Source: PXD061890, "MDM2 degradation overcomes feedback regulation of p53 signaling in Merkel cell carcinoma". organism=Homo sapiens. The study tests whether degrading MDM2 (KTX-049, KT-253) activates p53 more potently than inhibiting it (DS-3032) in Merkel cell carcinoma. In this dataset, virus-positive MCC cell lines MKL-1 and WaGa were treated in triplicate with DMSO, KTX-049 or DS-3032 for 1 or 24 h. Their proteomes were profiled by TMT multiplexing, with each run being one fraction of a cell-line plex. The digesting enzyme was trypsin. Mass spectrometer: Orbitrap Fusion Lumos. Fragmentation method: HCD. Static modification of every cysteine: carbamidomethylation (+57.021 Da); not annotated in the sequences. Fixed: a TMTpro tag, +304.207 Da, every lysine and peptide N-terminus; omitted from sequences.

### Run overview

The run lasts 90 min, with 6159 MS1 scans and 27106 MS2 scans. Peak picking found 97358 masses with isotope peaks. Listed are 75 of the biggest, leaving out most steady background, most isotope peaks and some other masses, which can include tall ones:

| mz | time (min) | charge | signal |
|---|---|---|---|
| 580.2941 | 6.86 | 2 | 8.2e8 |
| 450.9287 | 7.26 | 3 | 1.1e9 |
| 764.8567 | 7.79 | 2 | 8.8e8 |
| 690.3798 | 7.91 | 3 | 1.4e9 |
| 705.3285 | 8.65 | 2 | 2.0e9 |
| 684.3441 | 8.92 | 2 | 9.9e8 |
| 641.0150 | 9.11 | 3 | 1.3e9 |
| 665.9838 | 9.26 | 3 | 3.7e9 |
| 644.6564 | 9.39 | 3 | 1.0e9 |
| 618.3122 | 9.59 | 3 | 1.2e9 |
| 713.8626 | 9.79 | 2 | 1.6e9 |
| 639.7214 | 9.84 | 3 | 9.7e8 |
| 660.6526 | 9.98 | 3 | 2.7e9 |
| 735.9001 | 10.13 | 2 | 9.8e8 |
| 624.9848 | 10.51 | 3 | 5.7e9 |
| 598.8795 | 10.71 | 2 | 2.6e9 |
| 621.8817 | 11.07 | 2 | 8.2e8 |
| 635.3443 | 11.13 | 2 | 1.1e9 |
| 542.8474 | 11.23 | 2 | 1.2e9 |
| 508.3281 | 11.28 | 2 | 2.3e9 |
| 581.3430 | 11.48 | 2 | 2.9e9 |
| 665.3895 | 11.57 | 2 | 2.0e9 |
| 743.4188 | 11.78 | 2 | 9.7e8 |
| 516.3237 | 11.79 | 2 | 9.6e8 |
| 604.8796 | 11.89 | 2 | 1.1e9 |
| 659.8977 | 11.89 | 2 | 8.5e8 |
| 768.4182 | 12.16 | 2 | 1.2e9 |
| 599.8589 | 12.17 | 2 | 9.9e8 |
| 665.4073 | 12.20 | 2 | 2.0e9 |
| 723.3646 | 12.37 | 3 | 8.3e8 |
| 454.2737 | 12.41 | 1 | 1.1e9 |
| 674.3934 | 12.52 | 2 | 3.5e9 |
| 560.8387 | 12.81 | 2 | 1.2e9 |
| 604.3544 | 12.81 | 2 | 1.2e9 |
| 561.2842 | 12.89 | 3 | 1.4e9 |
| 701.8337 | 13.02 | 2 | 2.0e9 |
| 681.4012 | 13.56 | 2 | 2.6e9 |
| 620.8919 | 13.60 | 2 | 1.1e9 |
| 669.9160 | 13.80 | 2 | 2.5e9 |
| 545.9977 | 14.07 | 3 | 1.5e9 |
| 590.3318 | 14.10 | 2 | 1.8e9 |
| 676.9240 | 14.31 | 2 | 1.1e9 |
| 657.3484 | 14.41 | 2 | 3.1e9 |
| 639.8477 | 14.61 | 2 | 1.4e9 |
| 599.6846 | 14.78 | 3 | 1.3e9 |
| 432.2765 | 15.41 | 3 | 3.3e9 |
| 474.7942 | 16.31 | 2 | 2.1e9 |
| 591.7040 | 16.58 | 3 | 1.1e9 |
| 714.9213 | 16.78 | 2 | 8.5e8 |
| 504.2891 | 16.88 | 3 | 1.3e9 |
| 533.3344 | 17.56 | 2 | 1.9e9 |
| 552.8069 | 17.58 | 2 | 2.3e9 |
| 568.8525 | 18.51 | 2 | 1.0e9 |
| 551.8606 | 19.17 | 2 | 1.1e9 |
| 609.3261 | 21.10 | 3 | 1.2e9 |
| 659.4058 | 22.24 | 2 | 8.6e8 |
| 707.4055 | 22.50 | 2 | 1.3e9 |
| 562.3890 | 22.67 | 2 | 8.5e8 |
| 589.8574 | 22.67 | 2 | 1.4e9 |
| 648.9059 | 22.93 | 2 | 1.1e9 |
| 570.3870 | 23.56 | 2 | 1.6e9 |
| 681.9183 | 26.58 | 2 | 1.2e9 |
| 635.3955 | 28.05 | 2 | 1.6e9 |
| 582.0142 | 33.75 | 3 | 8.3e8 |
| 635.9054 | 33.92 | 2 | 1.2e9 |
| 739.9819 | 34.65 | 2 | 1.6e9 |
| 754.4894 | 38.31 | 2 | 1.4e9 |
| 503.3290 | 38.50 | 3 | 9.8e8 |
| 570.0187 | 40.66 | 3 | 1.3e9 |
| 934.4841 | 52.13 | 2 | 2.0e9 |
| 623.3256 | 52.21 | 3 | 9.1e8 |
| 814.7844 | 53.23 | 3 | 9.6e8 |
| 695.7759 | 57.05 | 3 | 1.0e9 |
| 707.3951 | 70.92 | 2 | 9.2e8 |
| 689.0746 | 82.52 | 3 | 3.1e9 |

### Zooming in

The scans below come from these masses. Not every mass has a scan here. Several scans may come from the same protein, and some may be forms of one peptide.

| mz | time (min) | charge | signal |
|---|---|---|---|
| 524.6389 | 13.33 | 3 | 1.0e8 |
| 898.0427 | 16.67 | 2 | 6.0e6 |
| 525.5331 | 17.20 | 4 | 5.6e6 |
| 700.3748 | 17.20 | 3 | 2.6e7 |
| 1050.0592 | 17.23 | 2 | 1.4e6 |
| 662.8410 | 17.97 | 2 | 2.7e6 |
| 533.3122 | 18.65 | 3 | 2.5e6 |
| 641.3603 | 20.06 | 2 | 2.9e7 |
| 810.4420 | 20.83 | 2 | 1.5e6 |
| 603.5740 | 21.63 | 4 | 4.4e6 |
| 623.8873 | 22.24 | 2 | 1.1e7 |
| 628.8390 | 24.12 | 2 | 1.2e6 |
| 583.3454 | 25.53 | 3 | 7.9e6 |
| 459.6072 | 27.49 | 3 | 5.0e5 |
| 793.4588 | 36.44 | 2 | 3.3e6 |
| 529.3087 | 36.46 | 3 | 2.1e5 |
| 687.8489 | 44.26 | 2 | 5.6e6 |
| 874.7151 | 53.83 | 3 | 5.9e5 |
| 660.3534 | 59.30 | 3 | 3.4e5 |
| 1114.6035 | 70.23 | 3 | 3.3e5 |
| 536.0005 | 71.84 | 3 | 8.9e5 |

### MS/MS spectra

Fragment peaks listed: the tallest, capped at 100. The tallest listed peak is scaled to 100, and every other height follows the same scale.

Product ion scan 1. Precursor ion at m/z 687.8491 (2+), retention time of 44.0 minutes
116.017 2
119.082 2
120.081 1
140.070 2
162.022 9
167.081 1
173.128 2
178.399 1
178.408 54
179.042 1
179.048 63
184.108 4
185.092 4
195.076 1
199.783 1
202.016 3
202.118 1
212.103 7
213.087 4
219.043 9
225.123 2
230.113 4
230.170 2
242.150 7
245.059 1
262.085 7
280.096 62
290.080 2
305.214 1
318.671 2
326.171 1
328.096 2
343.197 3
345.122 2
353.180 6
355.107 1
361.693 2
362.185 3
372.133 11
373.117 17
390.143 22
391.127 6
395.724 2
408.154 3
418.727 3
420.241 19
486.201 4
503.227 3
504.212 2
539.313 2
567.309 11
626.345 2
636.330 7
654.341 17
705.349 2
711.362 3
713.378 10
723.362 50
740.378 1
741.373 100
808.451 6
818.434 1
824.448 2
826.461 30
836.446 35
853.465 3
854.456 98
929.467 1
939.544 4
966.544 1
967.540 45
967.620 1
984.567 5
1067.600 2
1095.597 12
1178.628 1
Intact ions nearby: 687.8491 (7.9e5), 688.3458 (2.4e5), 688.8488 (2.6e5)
Possible identities:
  DFSSIIQTC - 99%
Matched peaks: 179.048 (y_1) | 280.096 (y_2) | 408.154 (y_3) | 420.241 (b_1) | 567.309 (b_2) | 654.341 (b_3) | 741.373 (b_4) | 854.456 (b_5) | 967.540 (b_6) | 1095.597 (b_7) | 262.085 (y_2-H2O) | 390.143 (y_3-H2O) | 391.127 (y_3-NH3) | 503.227 (y_4-H2O) | 504.212 (y_4-NH3) | 636.330 (b_3-H2O) | 723.362 (b_4-H2O) | 836.446 (b_5-H2O) | 1178.628 (b_8-H2O) | 539.313 (a_2) | 626.345 (a_3) | 713.378 (a_4) | 826.461 (a_5) | 939.544 (a_6) | 1067.600 (a_7) | 202.118 (int QT-CO) | 212.103 (int QT-H2O) | 230.113 (int QT) | 242.150 (int IQ) | 343.197 (int IQT) | 120.081 (immonium F) | 305.214 (tag ion)

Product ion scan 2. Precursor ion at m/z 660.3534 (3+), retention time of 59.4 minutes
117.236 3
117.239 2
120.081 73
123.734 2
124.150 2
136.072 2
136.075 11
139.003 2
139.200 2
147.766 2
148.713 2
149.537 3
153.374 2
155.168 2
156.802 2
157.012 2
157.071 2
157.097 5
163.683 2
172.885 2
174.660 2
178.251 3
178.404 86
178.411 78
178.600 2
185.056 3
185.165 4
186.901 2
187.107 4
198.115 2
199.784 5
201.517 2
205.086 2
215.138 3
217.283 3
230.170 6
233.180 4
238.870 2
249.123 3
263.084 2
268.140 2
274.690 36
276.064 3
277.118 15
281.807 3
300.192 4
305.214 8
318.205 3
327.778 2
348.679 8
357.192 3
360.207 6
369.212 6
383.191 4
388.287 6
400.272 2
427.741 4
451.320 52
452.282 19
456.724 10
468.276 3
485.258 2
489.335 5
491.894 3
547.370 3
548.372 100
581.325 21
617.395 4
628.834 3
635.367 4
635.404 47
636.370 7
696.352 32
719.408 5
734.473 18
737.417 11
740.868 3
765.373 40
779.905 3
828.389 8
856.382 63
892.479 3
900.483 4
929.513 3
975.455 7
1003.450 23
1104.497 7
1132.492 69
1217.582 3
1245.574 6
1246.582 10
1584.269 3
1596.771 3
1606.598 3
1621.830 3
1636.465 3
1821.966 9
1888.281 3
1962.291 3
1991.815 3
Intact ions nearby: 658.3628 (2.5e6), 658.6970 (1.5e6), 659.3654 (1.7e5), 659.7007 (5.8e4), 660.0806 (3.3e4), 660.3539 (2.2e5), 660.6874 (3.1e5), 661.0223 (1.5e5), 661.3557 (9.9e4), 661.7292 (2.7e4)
Possible identities:
  FEDCFEIVSPK - 99%
Matched peaks: 451.320 (y_1) | 548.372 (y_2) | 274.690 (y_2(2+)) | 635.404 (y_3) | 318.205 (y_3(2+)) | 734.473 (y_4) | 452.282 (b_1) | 581.325 (b_2) | 696.352 (b_3) | 856.382 (b_4) | 1003.450 (b_5) | 1132.492 (b_6) | 1245.574 (b_7) | 617.395 (y_3-H2O) | 828.389 (a_4) | 975.455 (a_5) | 1104.497 (a_6) | 1217.582 (a_7) | 187.107 (int VS) | 249.123 (int FE-CO) | 276.064 (int DC) | 277.118 (int FE) | 300.192 (int IVS) | 120.081 (immonium F) | 305.214 (tag ion)

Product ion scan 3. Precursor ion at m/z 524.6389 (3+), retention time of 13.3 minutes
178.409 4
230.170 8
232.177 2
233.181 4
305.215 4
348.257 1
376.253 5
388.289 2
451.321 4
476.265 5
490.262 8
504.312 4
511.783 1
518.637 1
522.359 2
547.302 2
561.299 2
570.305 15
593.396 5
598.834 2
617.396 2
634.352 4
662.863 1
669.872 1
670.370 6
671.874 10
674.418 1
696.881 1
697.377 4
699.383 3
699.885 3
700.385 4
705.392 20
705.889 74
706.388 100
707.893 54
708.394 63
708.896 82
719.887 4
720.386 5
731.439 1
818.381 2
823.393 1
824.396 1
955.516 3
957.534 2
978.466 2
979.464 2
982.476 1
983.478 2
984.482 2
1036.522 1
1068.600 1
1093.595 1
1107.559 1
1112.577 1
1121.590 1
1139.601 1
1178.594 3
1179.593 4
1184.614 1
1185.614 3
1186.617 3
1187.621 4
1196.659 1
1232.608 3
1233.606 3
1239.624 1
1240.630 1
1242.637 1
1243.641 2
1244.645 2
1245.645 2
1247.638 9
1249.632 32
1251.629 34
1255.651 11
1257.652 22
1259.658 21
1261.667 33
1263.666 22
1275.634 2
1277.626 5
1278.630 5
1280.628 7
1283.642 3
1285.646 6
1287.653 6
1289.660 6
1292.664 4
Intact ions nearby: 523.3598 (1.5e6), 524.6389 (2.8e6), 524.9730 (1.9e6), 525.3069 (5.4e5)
Possible identities:
  AQLGGPEAAK with a sodium ion in place of a proton (+21.982 Da) (unlocalised) - 40%
Matched peaks: 451.321 (y_1) | 522.359 (y_2) | 593.396 (y_3) | 955.516 (y_7) | 1068.600 (y_8) | 1196.659 (y_9) | 598.834 (y_9(2+)) | 376.253 (b_1) | 504.312 (b_2) | 617.396 (b_3) | 674.418 (b_4) | 731.439 (b_5) | 1121.590 (b_9) | 348.257 (a_1) | 1093.595 (a_9) | 518.637 (prec-H2O(3+)) | 305.215 (tag ion)

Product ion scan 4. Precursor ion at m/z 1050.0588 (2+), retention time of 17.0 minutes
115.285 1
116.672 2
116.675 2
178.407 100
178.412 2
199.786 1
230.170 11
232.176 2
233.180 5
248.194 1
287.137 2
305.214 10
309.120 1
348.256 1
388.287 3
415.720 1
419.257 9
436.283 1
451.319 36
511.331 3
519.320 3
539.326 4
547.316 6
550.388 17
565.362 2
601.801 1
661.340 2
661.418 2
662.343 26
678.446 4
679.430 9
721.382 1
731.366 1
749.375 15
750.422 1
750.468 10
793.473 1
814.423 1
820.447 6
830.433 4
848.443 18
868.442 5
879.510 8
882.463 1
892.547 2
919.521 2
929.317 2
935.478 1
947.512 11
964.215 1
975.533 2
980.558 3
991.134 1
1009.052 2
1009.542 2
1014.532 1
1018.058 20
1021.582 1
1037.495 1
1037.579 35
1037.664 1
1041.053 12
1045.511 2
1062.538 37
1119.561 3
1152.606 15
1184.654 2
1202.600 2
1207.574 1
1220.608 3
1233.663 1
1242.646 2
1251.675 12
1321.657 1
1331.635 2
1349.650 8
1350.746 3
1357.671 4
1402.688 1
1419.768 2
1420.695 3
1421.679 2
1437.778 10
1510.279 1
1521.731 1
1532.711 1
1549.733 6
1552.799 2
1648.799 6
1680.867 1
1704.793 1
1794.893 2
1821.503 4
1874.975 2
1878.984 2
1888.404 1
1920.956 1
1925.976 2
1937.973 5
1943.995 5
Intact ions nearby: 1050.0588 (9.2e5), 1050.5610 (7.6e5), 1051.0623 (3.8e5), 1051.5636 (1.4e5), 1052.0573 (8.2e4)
Possible identities:
  NQDSVVN[+0.9840]GTEAEVK - 99%
Matched peaks: 451.319 (y_1) | 550.388 (y_2) | 679.430 (y_3) | 750.468 (y_4) | 879.510 (y_5) | 980.558 (y_6) | 1037.579 (y_7) | 1152.606 (y_8) | 1251.675 (y_9) | 1350.746 (y_10) | 1437.778 (y_11) | 1552.799 (y_12) | 1680.867 (y_13) | 419.257 (b_1) | 547.316 (b_2) | 662.343 (b_3) | 749.375 (b_4) | 848.443 (b_5) | 947.512 (b_6) | 1062.538 (b_7) | 1119.561 (b_8) | 1220.608 (b_9) | 1349.650 (b_10) | 1420.695 (b_11) | 1549.733 (b_12) | 1648.799 (b_13) | 661.418 (y_3-H2O) | 1233.663 (y_9-H2O) | 1419.768 (y_11-H2O) | 731.366 (b_4-H2O) | 830.433 (b_5-H2O) | 1045.511 (b_7-NH3) | 1202.600 (b_9-H2O) | 1331.635 (b_10-H2O) | 1402.688 (b_11-H2O) | 1532.711 (b_12-NH3) | 519.320 (a_2) | 721.382 (a_4) | 820.447 (a_5) | 919.521 (a_6) | 1321.657 (a_10) | 1521.731 (a_12) | 1041.053 (prec-H2O(2+)) | 305.214 (tag ion)

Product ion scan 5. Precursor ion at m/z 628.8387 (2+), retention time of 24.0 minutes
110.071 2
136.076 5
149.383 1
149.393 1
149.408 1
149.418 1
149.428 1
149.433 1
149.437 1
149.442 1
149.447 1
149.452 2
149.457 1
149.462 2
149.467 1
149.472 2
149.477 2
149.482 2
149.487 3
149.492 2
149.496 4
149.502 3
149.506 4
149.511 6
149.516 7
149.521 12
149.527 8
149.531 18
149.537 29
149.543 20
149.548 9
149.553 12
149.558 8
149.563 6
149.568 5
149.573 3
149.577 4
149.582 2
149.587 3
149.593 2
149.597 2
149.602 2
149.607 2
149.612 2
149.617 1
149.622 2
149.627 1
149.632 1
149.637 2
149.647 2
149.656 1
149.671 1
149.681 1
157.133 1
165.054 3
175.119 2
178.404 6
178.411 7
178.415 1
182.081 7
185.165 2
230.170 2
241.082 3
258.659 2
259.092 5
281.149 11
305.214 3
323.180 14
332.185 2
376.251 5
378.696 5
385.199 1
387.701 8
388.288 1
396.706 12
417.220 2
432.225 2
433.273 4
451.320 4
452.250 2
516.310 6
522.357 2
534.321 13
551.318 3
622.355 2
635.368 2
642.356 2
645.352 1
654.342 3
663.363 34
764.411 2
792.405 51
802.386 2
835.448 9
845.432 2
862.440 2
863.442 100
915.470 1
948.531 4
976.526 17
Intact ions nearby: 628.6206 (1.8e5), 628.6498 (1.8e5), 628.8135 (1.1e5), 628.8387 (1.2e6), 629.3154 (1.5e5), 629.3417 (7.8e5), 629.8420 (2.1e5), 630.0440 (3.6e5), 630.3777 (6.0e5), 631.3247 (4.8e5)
Possible identities:
  AGTEEAIVY - 99%
Matched peaks: 182.081 (y_1) | 281.149 (y_2) | 376.251 (b_1) | 433.273 (b_2) | 534.321 (b_3) | 663.363 (b_4) | 792.405 (b_5) | 863.442 (b_6) | 976.526 (b_7) | 516.310 (b_3-H2O) | 645.352 (b_4-H2O) | 845.432 (b_6-H2O) | 635.368 (a_4) | 764.411 (a_5) | 835.448 (a_6) | 948.531 (a_7) | 241.082 (int EE-H2O) | 259.092 (int EE) | 136.076 (immonium Y) | 305.214 (tag ion)

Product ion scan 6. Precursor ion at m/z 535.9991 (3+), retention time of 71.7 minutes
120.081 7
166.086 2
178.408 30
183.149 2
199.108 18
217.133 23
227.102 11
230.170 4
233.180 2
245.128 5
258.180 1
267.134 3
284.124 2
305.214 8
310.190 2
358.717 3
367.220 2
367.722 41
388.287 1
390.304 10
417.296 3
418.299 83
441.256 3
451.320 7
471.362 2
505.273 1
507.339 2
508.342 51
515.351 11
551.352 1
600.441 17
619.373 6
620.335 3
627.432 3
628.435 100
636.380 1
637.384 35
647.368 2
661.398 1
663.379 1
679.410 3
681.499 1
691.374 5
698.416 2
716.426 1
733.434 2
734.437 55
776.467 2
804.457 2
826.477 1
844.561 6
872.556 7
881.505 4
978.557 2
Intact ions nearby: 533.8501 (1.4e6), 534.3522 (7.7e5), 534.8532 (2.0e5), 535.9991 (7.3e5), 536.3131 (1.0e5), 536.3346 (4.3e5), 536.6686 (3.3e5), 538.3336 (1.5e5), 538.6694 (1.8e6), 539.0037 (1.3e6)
Possible identities:
  LPIPFPEGK - 99%
Matched peaks: 451.320 (y_1) | 508.342 (y_2) | 637.384 (y_3) | 734.437 (y_4) | 367.722 (y_4(2+)) | 881.505 (y_5) | 441.256 (y_5(2+)) | 978.557 (y_6) | 418.299 (b_1) | 515.351 (b_2) | 628.435 (b_3) | 872.556 (b_5) | 619.373 (y_3-H2O) | 310.190 (y_3-H2O(2+)) | 716.426 (y_4-H2O) | 358.717 (y_4-H2O(2+)) | 390.304 (a_1) | 600.441 (a_3) | 844.561 (a_5) | 199.108 (int PE-CO) | 217.133 (int PF-CO) | 227.102 (int PE) | 245.128 (int PF) | 284.124 (int PEG) | 120.081 (immonium F) | 305.214 (tag ion)

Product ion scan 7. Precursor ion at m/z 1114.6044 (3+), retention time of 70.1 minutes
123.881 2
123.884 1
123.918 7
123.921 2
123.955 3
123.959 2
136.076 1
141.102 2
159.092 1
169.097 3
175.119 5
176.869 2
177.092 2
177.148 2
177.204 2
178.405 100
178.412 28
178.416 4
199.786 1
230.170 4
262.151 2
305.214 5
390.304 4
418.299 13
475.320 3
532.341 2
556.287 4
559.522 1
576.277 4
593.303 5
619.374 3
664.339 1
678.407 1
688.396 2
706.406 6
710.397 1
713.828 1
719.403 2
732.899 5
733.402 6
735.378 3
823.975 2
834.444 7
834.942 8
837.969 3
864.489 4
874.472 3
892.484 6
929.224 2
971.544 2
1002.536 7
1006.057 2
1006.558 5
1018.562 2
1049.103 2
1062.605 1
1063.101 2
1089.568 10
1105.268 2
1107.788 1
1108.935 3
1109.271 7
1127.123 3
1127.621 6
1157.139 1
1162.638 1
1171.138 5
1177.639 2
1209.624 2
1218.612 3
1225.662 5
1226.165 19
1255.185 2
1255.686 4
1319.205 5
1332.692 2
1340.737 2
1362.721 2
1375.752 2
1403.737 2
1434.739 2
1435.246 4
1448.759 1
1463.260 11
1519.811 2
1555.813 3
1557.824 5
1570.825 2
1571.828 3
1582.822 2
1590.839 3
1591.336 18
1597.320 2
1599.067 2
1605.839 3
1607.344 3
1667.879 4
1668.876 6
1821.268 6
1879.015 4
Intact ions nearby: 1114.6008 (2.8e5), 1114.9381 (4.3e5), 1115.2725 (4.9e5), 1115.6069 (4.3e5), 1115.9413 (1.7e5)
Possible identities:
  LGGSSWPGYVRPLPPAAIESPAVAAPAYSR - 99%
Matched peaks: 175.119 (y_1) | 262.151 (y_2) | 593.303 (y_5) | 664.339 (y_6) | 735.378 (y_7) | 834.444 (y_8) | 1002.536 (y_10) | 1089.568 (y_11) | 1218.612 (y_12) | 1570.825 (y_16) | 1667.879 (y_17) | 1225.662 (y_24(2+)) | 418.299 (b_1) | 475.320 (b_2) | 532.341 (b_3) | 619.374 (b_4) | 706.406 (b_5) | 892.484 (b_6) | 1209.624 (b_9) | 732.899 (b_11(2+)) | 837.969 (b_13(2+)) | 1006.057 (b_17(2+)) | 1062.605 (b_18(2+)) | 1127.123 (b_19(2+)) | 576.277 (y_5-NH3) | 688.396 (b_5-H2O) | 874.472 (b_6-H2O) | 390.304 (a_1) | 678.407 (a_5) | 864.489 (a_6) | 1108.935 (prec-NH3(3+)) | 136.076 (immonium Y) | 159.092 (immonium W) | 305.214 (tag ion) | 733.402 (b_11(2+) isotope) | 1006.558 (b_17(2+) isotope) | 1063.101 (b_18(2+) isotope) | 1109.271 (prec-NH3(3+) isotope) | 1127.621 (b_19(2+) isotope) | 1571.828 (y_16 isotope) | 1668.876 (y_17 isotope)

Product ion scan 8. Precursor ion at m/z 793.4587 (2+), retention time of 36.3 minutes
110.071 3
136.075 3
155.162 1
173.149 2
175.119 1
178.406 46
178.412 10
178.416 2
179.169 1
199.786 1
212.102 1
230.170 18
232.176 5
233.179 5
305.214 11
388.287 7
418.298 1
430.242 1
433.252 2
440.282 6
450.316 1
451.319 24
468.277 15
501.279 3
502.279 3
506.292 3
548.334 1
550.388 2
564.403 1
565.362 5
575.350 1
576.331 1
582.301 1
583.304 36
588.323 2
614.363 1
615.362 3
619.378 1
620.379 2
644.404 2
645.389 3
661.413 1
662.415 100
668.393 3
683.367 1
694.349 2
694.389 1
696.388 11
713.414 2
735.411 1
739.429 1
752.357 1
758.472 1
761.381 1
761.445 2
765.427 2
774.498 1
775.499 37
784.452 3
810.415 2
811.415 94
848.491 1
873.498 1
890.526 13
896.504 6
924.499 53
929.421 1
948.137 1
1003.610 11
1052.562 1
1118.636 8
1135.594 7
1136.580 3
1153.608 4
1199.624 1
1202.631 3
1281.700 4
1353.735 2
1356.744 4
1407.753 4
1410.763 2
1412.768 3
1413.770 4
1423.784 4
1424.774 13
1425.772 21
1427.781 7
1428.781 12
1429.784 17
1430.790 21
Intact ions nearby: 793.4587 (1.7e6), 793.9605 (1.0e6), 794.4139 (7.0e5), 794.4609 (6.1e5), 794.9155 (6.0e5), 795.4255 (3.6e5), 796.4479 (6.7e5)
Possible identities:
  YDIDLPNK - 99%
Matched peaks: 451.319 (y_1) | 565.362 (y_2) | 662.415 (y_3) | 775.499 (y_4) | 890.526 (y_5) | 1003.610 (y_6) | 1118.636 (y_7) | 468.277 (b_1) | 583.304 (b_2) | 696.388 (b_3) | 811.415 (b_4) | 924.499 (b_5) | 1135.594 (b_7) | 548.334 (y_2-NH3) | 644.404 (y_3-H2O) | 645.389 (y_3-NH3) | 758.472 (y_4-NH3) | 873.498 (y_5-NH3) | 440.282 (a_1) | 668.393 (a_3) | 896.504 (a_5) | 784.452 (prec-H2O(2+)) | 212.102 (int PN) | 136.075 (immonium Y) | 305.214 (tag ion)

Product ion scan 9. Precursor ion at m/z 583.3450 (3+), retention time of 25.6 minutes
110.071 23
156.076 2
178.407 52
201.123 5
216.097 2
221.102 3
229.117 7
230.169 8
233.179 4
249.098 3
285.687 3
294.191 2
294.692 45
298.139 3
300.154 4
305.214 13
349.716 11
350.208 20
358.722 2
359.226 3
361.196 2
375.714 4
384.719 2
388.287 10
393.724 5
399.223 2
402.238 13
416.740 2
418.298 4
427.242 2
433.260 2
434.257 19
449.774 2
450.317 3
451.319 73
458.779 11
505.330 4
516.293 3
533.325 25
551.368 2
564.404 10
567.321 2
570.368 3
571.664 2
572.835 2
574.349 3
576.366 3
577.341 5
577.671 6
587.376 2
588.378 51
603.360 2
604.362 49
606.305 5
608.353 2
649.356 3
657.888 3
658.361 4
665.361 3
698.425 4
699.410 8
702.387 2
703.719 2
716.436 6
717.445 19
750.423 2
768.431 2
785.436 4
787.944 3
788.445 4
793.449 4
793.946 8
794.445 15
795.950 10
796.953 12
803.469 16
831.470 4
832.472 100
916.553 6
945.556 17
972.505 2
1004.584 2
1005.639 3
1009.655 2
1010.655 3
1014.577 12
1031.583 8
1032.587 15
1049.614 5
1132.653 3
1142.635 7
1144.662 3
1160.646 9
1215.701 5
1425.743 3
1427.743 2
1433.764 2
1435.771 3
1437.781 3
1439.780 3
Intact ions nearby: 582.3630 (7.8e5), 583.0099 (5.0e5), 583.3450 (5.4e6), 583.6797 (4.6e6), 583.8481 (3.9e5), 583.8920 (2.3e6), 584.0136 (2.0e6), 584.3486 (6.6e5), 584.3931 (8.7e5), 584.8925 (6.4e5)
Possible identities:
  EVALDLSQHK - 99%
Matched peaks: 451.319 (y_1) | 588.378 (y_2) | 294.692 (y_2(2+)) | 716.436 (y_3) | 358.722 (y_3(2+)) | 803.469 (y_4) | 402.238 (y_4(2+)) | 916.553 (y_5) | 458.779 (y_5(2+)) | 1031.583 (y_6) | 516.293 (y_6(2+)) | 1144.662 (y_7) | 572.835 (y_7(2+)) | 1215.701 (y_8) | 608.353 (y_8(2+)) | 657.888 (y_9(2+)) | 434.257 (b_1) | 533.325 (b_2) | 604.362 (b_3) | 717.445 (b_4) | 832.472 (b_5) | 945.556 (b_6) | 1032.587 (b_7) | 1160.646 (b_8) | 649.356 (b_9(2+)) | 570.368 (y_2-H2O) | 698.425 (y_3-H2O) | 699.410 (y_3-NH3) | 350.208 (y_3-NH3(2+)) | 393.724 (y_4-NH3(2+)) | 449.774 (y_5-H2O(2+)) | 1014.577 (b_7-H2O) | 1142.635 (b_8-H2O) | 505.330 (a_2) | 576.366 (a_3) | 1132.653 (a_8) | 577.341 (prec-H2O(3+)) | 577.671 (prec-NH3(3+)) | 201.123 (int LS) | 216.097 (int SQ) | 229.117 (int LD) | 300.154 (int ALD) | 399.223 (int VALD) | 110.071 (immonium H) | 305.214 (tag ion)

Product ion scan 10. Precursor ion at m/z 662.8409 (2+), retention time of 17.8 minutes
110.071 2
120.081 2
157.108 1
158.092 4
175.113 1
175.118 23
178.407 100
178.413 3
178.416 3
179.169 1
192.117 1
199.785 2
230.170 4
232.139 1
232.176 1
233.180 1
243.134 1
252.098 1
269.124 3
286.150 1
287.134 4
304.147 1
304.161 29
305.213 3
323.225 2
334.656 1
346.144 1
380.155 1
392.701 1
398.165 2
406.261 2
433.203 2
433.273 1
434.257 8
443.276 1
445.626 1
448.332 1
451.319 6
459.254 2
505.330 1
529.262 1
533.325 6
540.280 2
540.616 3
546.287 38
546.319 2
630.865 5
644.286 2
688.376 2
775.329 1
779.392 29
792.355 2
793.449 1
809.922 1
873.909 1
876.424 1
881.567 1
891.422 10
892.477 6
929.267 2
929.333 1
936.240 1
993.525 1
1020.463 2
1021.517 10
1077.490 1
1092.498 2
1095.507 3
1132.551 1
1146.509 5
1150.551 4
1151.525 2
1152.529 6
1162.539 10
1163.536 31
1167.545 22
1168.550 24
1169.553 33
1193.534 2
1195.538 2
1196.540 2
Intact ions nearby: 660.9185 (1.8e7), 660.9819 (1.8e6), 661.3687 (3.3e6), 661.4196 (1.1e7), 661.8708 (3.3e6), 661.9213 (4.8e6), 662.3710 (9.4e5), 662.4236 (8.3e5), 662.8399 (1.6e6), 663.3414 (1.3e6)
Possible identities:
  EVMDLEER - 99%
Matched peaks: 175.118 (y_1) | 304.161 (y_2) | 433.203 (y_3) | 546.287 (y_4) | 792.355 (y_6) | 891.422 (y_7) | 434.257 (b_1) | 533.325 (b_2) | 779.392 (b_4) | 892.477 (b_5) | 1021.517 (b_6) | 1150.551 (b_7) | 157.108 (y_1-H2O) | 158.092 (y_1-NH3) | 286.150 (y_2-H2O) | 287.134 (y_2-NH3) | 529.262 (y_4-NH3) | 644.286 (y_5-NH3) | 775.329 (y_6-NH3) | 1132.551 (b_7-H2O) | 406.261 (a_1) | 505.330 (a_2) | 993.525 (a_6) | 346.144 (int VMD) | 305.213 (tag ion)

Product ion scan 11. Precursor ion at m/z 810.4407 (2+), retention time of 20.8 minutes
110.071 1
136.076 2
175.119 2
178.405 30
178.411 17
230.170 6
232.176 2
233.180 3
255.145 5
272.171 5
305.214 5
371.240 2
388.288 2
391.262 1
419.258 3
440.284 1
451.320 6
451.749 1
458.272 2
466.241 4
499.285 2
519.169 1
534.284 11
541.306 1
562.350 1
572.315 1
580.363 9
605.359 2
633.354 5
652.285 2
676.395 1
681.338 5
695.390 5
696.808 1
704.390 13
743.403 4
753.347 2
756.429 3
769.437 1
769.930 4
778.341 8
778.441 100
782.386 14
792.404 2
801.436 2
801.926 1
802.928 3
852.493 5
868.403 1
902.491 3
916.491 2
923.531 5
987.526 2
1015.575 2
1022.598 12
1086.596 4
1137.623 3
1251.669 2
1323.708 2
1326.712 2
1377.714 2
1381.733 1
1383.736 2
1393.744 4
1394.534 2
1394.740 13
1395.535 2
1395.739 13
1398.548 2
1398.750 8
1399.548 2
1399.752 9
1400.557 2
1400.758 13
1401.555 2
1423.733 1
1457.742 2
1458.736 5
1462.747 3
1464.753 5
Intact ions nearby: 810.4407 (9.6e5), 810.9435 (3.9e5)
Possible identities:
  NDVAPTLM[+15.9949]SVPR - 90%
Matched peaks: 175.119 (y_1) | 272.171 (y_2) | 371.240 (y_3) | 458.272 (y_4) | 916.491 (y_8) | 987.526 (y_9) | 1086.596 (y_10) | 419.258 (b_1) | 534.284 (b_2) | 633.354 (b_3) | 704.390 (b_4) | 801.436 (b_5) | 902.491 (b_6) | 1015.575 (b_7) | 255.145 (y_2-NH3) | 541.306 (y_5-CH4SO) | 852.493 (y_8-CH4SO) | 923.531 (y_9-CH4SO) | 1022.598 (y_10-CH4SO) | 1137.623 (y_11-CH4SO) | 391.262 (a_1) | 605.359 (a_3) | 676.395 (a_4) | 778.441 (prec-CH4SO(2+)) | 801.926 (prec-NH3(2+)) | 305.214 (tag ion)

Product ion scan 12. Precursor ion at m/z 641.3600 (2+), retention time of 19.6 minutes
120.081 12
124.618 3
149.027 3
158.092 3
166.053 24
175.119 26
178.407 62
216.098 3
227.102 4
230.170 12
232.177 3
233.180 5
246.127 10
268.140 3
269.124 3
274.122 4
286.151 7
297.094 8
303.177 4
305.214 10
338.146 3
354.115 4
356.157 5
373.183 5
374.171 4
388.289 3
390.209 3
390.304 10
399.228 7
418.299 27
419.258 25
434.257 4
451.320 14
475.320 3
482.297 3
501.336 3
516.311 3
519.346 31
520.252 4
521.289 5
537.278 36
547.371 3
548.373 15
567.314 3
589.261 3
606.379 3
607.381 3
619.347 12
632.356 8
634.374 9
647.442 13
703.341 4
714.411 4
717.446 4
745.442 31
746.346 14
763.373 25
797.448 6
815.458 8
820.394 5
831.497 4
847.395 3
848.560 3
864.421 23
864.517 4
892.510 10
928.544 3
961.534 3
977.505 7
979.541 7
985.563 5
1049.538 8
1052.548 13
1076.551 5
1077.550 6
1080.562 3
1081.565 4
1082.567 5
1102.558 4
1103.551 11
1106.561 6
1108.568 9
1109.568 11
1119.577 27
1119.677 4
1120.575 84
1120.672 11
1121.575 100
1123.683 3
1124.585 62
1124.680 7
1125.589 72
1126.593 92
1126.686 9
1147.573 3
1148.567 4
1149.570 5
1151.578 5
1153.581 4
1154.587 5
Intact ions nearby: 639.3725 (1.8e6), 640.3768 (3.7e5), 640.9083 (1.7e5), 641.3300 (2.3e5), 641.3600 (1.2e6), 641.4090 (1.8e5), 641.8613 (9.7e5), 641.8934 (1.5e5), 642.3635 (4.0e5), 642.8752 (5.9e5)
Possible identities:
  LTPEFSQR - 99%
Matched peaks: 175.119 (y_1) | 303.177 (y_2) | 390.209 (y_3) | 537.278 (y_4) | 763.373 (y_6) | 864.421 (y_7) | 418.299 (b_1) | 519.346 (b_2) | 745.442 (b_4) | 892.510 (b_5) | 979.541 (b_6) | 158.092 (y_1-NH3) | 286.151 (y_2-NH3) | 373.183 (y_3-NH3) | 520.252 (y_4-NH3) | 746.346 (y_6-NH3) | 847.395 (y_7-NH3) | 501.336 (b_2-H2O) | 961.534 (b_6-H2O) | 390.304 (a_1) | 717.446 (a_4) | 864.517 (a_5) | 632.356 (prec-H2O(2+)) | 374.171 (int PEF) | 589.261 (int PEFSQ) | 120.081 (immonium F) | 305.214 (tag ion)

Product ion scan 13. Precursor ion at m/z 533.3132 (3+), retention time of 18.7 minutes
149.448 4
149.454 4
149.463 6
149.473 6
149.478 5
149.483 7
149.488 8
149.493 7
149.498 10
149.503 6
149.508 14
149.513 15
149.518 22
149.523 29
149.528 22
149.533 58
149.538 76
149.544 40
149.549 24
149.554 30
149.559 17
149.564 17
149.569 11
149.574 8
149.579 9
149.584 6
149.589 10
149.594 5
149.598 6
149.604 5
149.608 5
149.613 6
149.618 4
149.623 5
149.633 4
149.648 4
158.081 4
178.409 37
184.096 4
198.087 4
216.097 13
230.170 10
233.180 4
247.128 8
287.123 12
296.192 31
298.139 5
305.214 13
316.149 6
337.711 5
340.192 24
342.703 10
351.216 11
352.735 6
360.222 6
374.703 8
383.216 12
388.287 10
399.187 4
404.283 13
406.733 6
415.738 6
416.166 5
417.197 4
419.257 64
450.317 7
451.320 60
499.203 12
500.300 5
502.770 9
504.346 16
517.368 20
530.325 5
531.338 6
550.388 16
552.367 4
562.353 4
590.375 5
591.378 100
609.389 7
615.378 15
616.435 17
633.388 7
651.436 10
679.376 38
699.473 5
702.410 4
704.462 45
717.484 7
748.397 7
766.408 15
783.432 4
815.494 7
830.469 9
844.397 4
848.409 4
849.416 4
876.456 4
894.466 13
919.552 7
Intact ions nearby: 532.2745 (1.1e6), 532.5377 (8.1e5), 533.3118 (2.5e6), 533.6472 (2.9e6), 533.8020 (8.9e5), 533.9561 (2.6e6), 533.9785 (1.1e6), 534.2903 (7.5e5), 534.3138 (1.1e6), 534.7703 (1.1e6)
Possible identities: no peptide assigned

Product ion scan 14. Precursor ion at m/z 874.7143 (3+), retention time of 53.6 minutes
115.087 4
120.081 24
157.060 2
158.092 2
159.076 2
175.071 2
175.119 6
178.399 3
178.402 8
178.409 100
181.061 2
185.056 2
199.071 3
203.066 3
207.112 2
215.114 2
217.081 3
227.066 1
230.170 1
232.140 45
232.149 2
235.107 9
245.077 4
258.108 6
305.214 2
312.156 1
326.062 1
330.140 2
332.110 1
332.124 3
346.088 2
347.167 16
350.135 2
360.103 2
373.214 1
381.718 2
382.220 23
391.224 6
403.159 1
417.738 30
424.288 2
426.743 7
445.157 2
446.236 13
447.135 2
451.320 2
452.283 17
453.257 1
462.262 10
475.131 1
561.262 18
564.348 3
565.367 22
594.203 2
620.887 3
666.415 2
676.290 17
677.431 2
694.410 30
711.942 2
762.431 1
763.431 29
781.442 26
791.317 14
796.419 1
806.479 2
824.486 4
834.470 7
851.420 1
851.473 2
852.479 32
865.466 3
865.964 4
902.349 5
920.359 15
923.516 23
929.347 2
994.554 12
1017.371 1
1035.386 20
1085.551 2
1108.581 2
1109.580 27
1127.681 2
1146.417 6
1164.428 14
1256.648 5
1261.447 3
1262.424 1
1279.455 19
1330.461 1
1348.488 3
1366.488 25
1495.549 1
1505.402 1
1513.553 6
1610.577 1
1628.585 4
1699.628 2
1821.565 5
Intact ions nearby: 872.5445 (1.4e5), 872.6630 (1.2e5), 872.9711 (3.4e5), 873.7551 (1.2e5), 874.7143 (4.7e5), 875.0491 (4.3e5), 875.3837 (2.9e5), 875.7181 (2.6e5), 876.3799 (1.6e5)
Possible identities:
  FLESAAADFSDEDEDDDVDGR - 99%
Matched peaks: 175.119 (y_1) | 232.140 (y_2) | 347.167 (y_3) | 446.236 (y_4) | 561.262 (y_5) | 676.290 (y_6) | 791.317 (y_7) | 920.359 (y_8) | 1035.386 (y_9) | 1164.428 (y_10) | 1279.455 (y_11) | 1366.488 (y_12) | 1513.553 (y_13) | 1628.585 (y_14) | 1699.628 (y_15) | 452.283 (b_1) | 565.367 (b_2) | 694.410 (b_3) | 781.442 (b_4) | 852.479 (b_5) | 923.516 (b_6) | 994.554 (b_7) | 1109.580 (b_8) | 1256.648 (b_9) | 158.092 (y_1-NH3) | 215.114 (y_2-NH3) | 330.140 (y_3-NH3) | 902.349 (y_8-H2O) | 1017.371 (y_9-H2O) | 1146.417 (y_10-H2O) | 1261.447 (y_11-H2O) | 1262.424 (y_11-NH3) | 1348.488 (y_12-H2O) | 1495.549 (y_13-H2O) | 1610.577 (y_14-H2O) | 763.431 (b_4-H2O) | 834.470 (b_5-H2O) | 424.288 (a_1) | 666.415 (a_3) | 824.486 (a_5) | 159.076 (int SA) | 175.071 (int SD-CO) | 185.056 (int SD-H2O) | 199.071 (int ES-H2O) | 203.066 (int SD) | 207.112 (int FS-CO) | 217.081 (int ES) | 227.066 (int DE-H2O) | 235.107 (int FS) | 245.077 (int DE) | 258.108 (int AAD) | 332.110 (int SDE) | 332.124 (int DFS-H2O) | 346.088 (int DDD) | 350.135 (int DFS) | 360.103 (int DED) | 445.157 (int DDDV) | 447.135 (int SDED) | 475.131 (int DEDD) | 120.081 (immonium F) | 305.214 (tag ion)

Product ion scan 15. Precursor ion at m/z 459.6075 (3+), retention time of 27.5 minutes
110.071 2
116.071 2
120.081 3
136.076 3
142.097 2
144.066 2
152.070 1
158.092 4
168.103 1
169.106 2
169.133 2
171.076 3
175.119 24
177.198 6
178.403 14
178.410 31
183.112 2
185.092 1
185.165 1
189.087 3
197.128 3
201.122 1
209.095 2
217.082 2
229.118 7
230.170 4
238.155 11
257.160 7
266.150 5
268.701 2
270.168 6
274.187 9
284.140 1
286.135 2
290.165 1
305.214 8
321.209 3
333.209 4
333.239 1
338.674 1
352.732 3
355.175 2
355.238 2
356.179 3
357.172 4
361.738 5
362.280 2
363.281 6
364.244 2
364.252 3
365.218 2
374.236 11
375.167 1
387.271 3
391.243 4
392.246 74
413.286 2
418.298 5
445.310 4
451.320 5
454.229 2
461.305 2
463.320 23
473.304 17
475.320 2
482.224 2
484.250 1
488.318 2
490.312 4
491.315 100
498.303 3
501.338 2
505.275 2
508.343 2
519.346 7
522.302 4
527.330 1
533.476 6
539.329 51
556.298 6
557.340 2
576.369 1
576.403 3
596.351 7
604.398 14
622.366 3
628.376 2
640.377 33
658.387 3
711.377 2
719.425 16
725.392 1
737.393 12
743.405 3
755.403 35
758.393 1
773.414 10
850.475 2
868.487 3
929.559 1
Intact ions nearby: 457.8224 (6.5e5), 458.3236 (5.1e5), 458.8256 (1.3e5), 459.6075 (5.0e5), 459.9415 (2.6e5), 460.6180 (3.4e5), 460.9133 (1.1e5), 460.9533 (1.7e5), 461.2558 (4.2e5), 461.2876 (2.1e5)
Possible identities:
  SVIDTS[-18.0106]TIVR - 50%
  SVIDT[-18.0106]STIVR - 30%
  SVIDTST[-18.0106]IVR - 5%
The doubt is over which residue is modified.
Matched peaks for the first candidate: 175.119 (y_1) | 274.187 (y_2) | 387.271 (y_3) | 488.318 (y_4) | 557.340 (y_5) | 658.387 (y_6) | 773.414 (y_7) | 392.246 (b_1) | 491.315 (b_2) | 604.398 (b_3) | 719.425 (b_4) | 158.092 (y_1-NH3) | 257.160 (y_2-NH3) | 539.329 (y_5-H2O) | 270.168 (y_5-H2O(2+)) | 640.377 (y_6-H2O) | 755.403 (y_7-H2O) | 868.487 (y_8-H2O) | 473.304 (b_2-H2O) | 364.252 (a_1) | 463.320 (a_2) | 576.403 (a_3) | 171.076 (int TS[-18.0106]) | 189.087 (int DT-CO) | 201.122 (int ID-CO) | 217.082 (int DT) | 229.118 (int ID) | 305.214 (tag ion)

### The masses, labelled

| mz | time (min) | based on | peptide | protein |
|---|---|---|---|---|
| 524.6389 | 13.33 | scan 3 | AQLGGPEAAK with a sodium ion in place of a proton (+21.982 Da); the site is not settled (only a guess) | HSPB1, if the peptide is right |
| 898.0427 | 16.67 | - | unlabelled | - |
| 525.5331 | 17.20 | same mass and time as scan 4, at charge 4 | NQDSVVN[+0.9840]GTEAEVK | STRN |
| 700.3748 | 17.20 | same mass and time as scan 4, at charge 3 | NQDSVVN[+0.9840]GTEAEVK | STRN |
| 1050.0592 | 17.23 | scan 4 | NQDSVVN[+0.9840]GTEAEVK | STRN |
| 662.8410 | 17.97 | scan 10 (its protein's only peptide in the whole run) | EVMDLEER | MAPK8 (or a close relative) (rests on one peptide) |
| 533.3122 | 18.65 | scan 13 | unlabelled | - |
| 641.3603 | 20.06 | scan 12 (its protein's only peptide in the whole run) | LTPEFSQR | LANCL1 (rests on one peptide) |
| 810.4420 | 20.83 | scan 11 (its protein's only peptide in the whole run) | NDVAPTLM[+15.9949]SVPR | CDH1 (rests on one peptide) |
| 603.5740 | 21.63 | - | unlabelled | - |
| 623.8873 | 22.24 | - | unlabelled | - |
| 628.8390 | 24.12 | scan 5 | AGTEEAIVY | NIT2 |
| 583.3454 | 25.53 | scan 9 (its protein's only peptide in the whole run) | EVALDLSQHK | QSOX1 (rests on one peptide) |
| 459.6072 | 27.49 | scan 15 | SVIDTS[-18.0106]TIVR (site uncertain) | STRN |
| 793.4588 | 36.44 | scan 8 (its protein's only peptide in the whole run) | YDIDLPNK | ATOX1 (rests on one peptide) |
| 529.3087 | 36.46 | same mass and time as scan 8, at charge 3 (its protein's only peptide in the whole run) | YDIDLPNK | ATOX1 (rests on one peptide) |
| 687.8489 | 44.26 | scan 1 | DFSSIIQTC | STX12 |
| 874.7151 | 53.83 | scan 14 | FLESAAADFSDEDEDDDVDGR | STRN |
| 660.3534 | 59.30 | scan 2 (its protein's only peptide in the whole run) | FEDCFEIVSPK | GUCY1A2 (rests on one peptide) |
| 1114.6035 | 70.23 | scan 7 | LGGSSWPGYVRPLPPAAIESPAVAAPAYSR | HSPB1 |
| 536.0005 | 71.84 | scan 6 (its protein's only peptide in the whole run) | LPIPFPEGK | VRK2 (rests on one peptide) |

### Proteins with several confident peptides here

- Scans 4, 14 and 15: 3 peptides of Striatin (STRN, O43815). These scans cover residues 201-214, 236-256 and 259-268 of its 780 residues.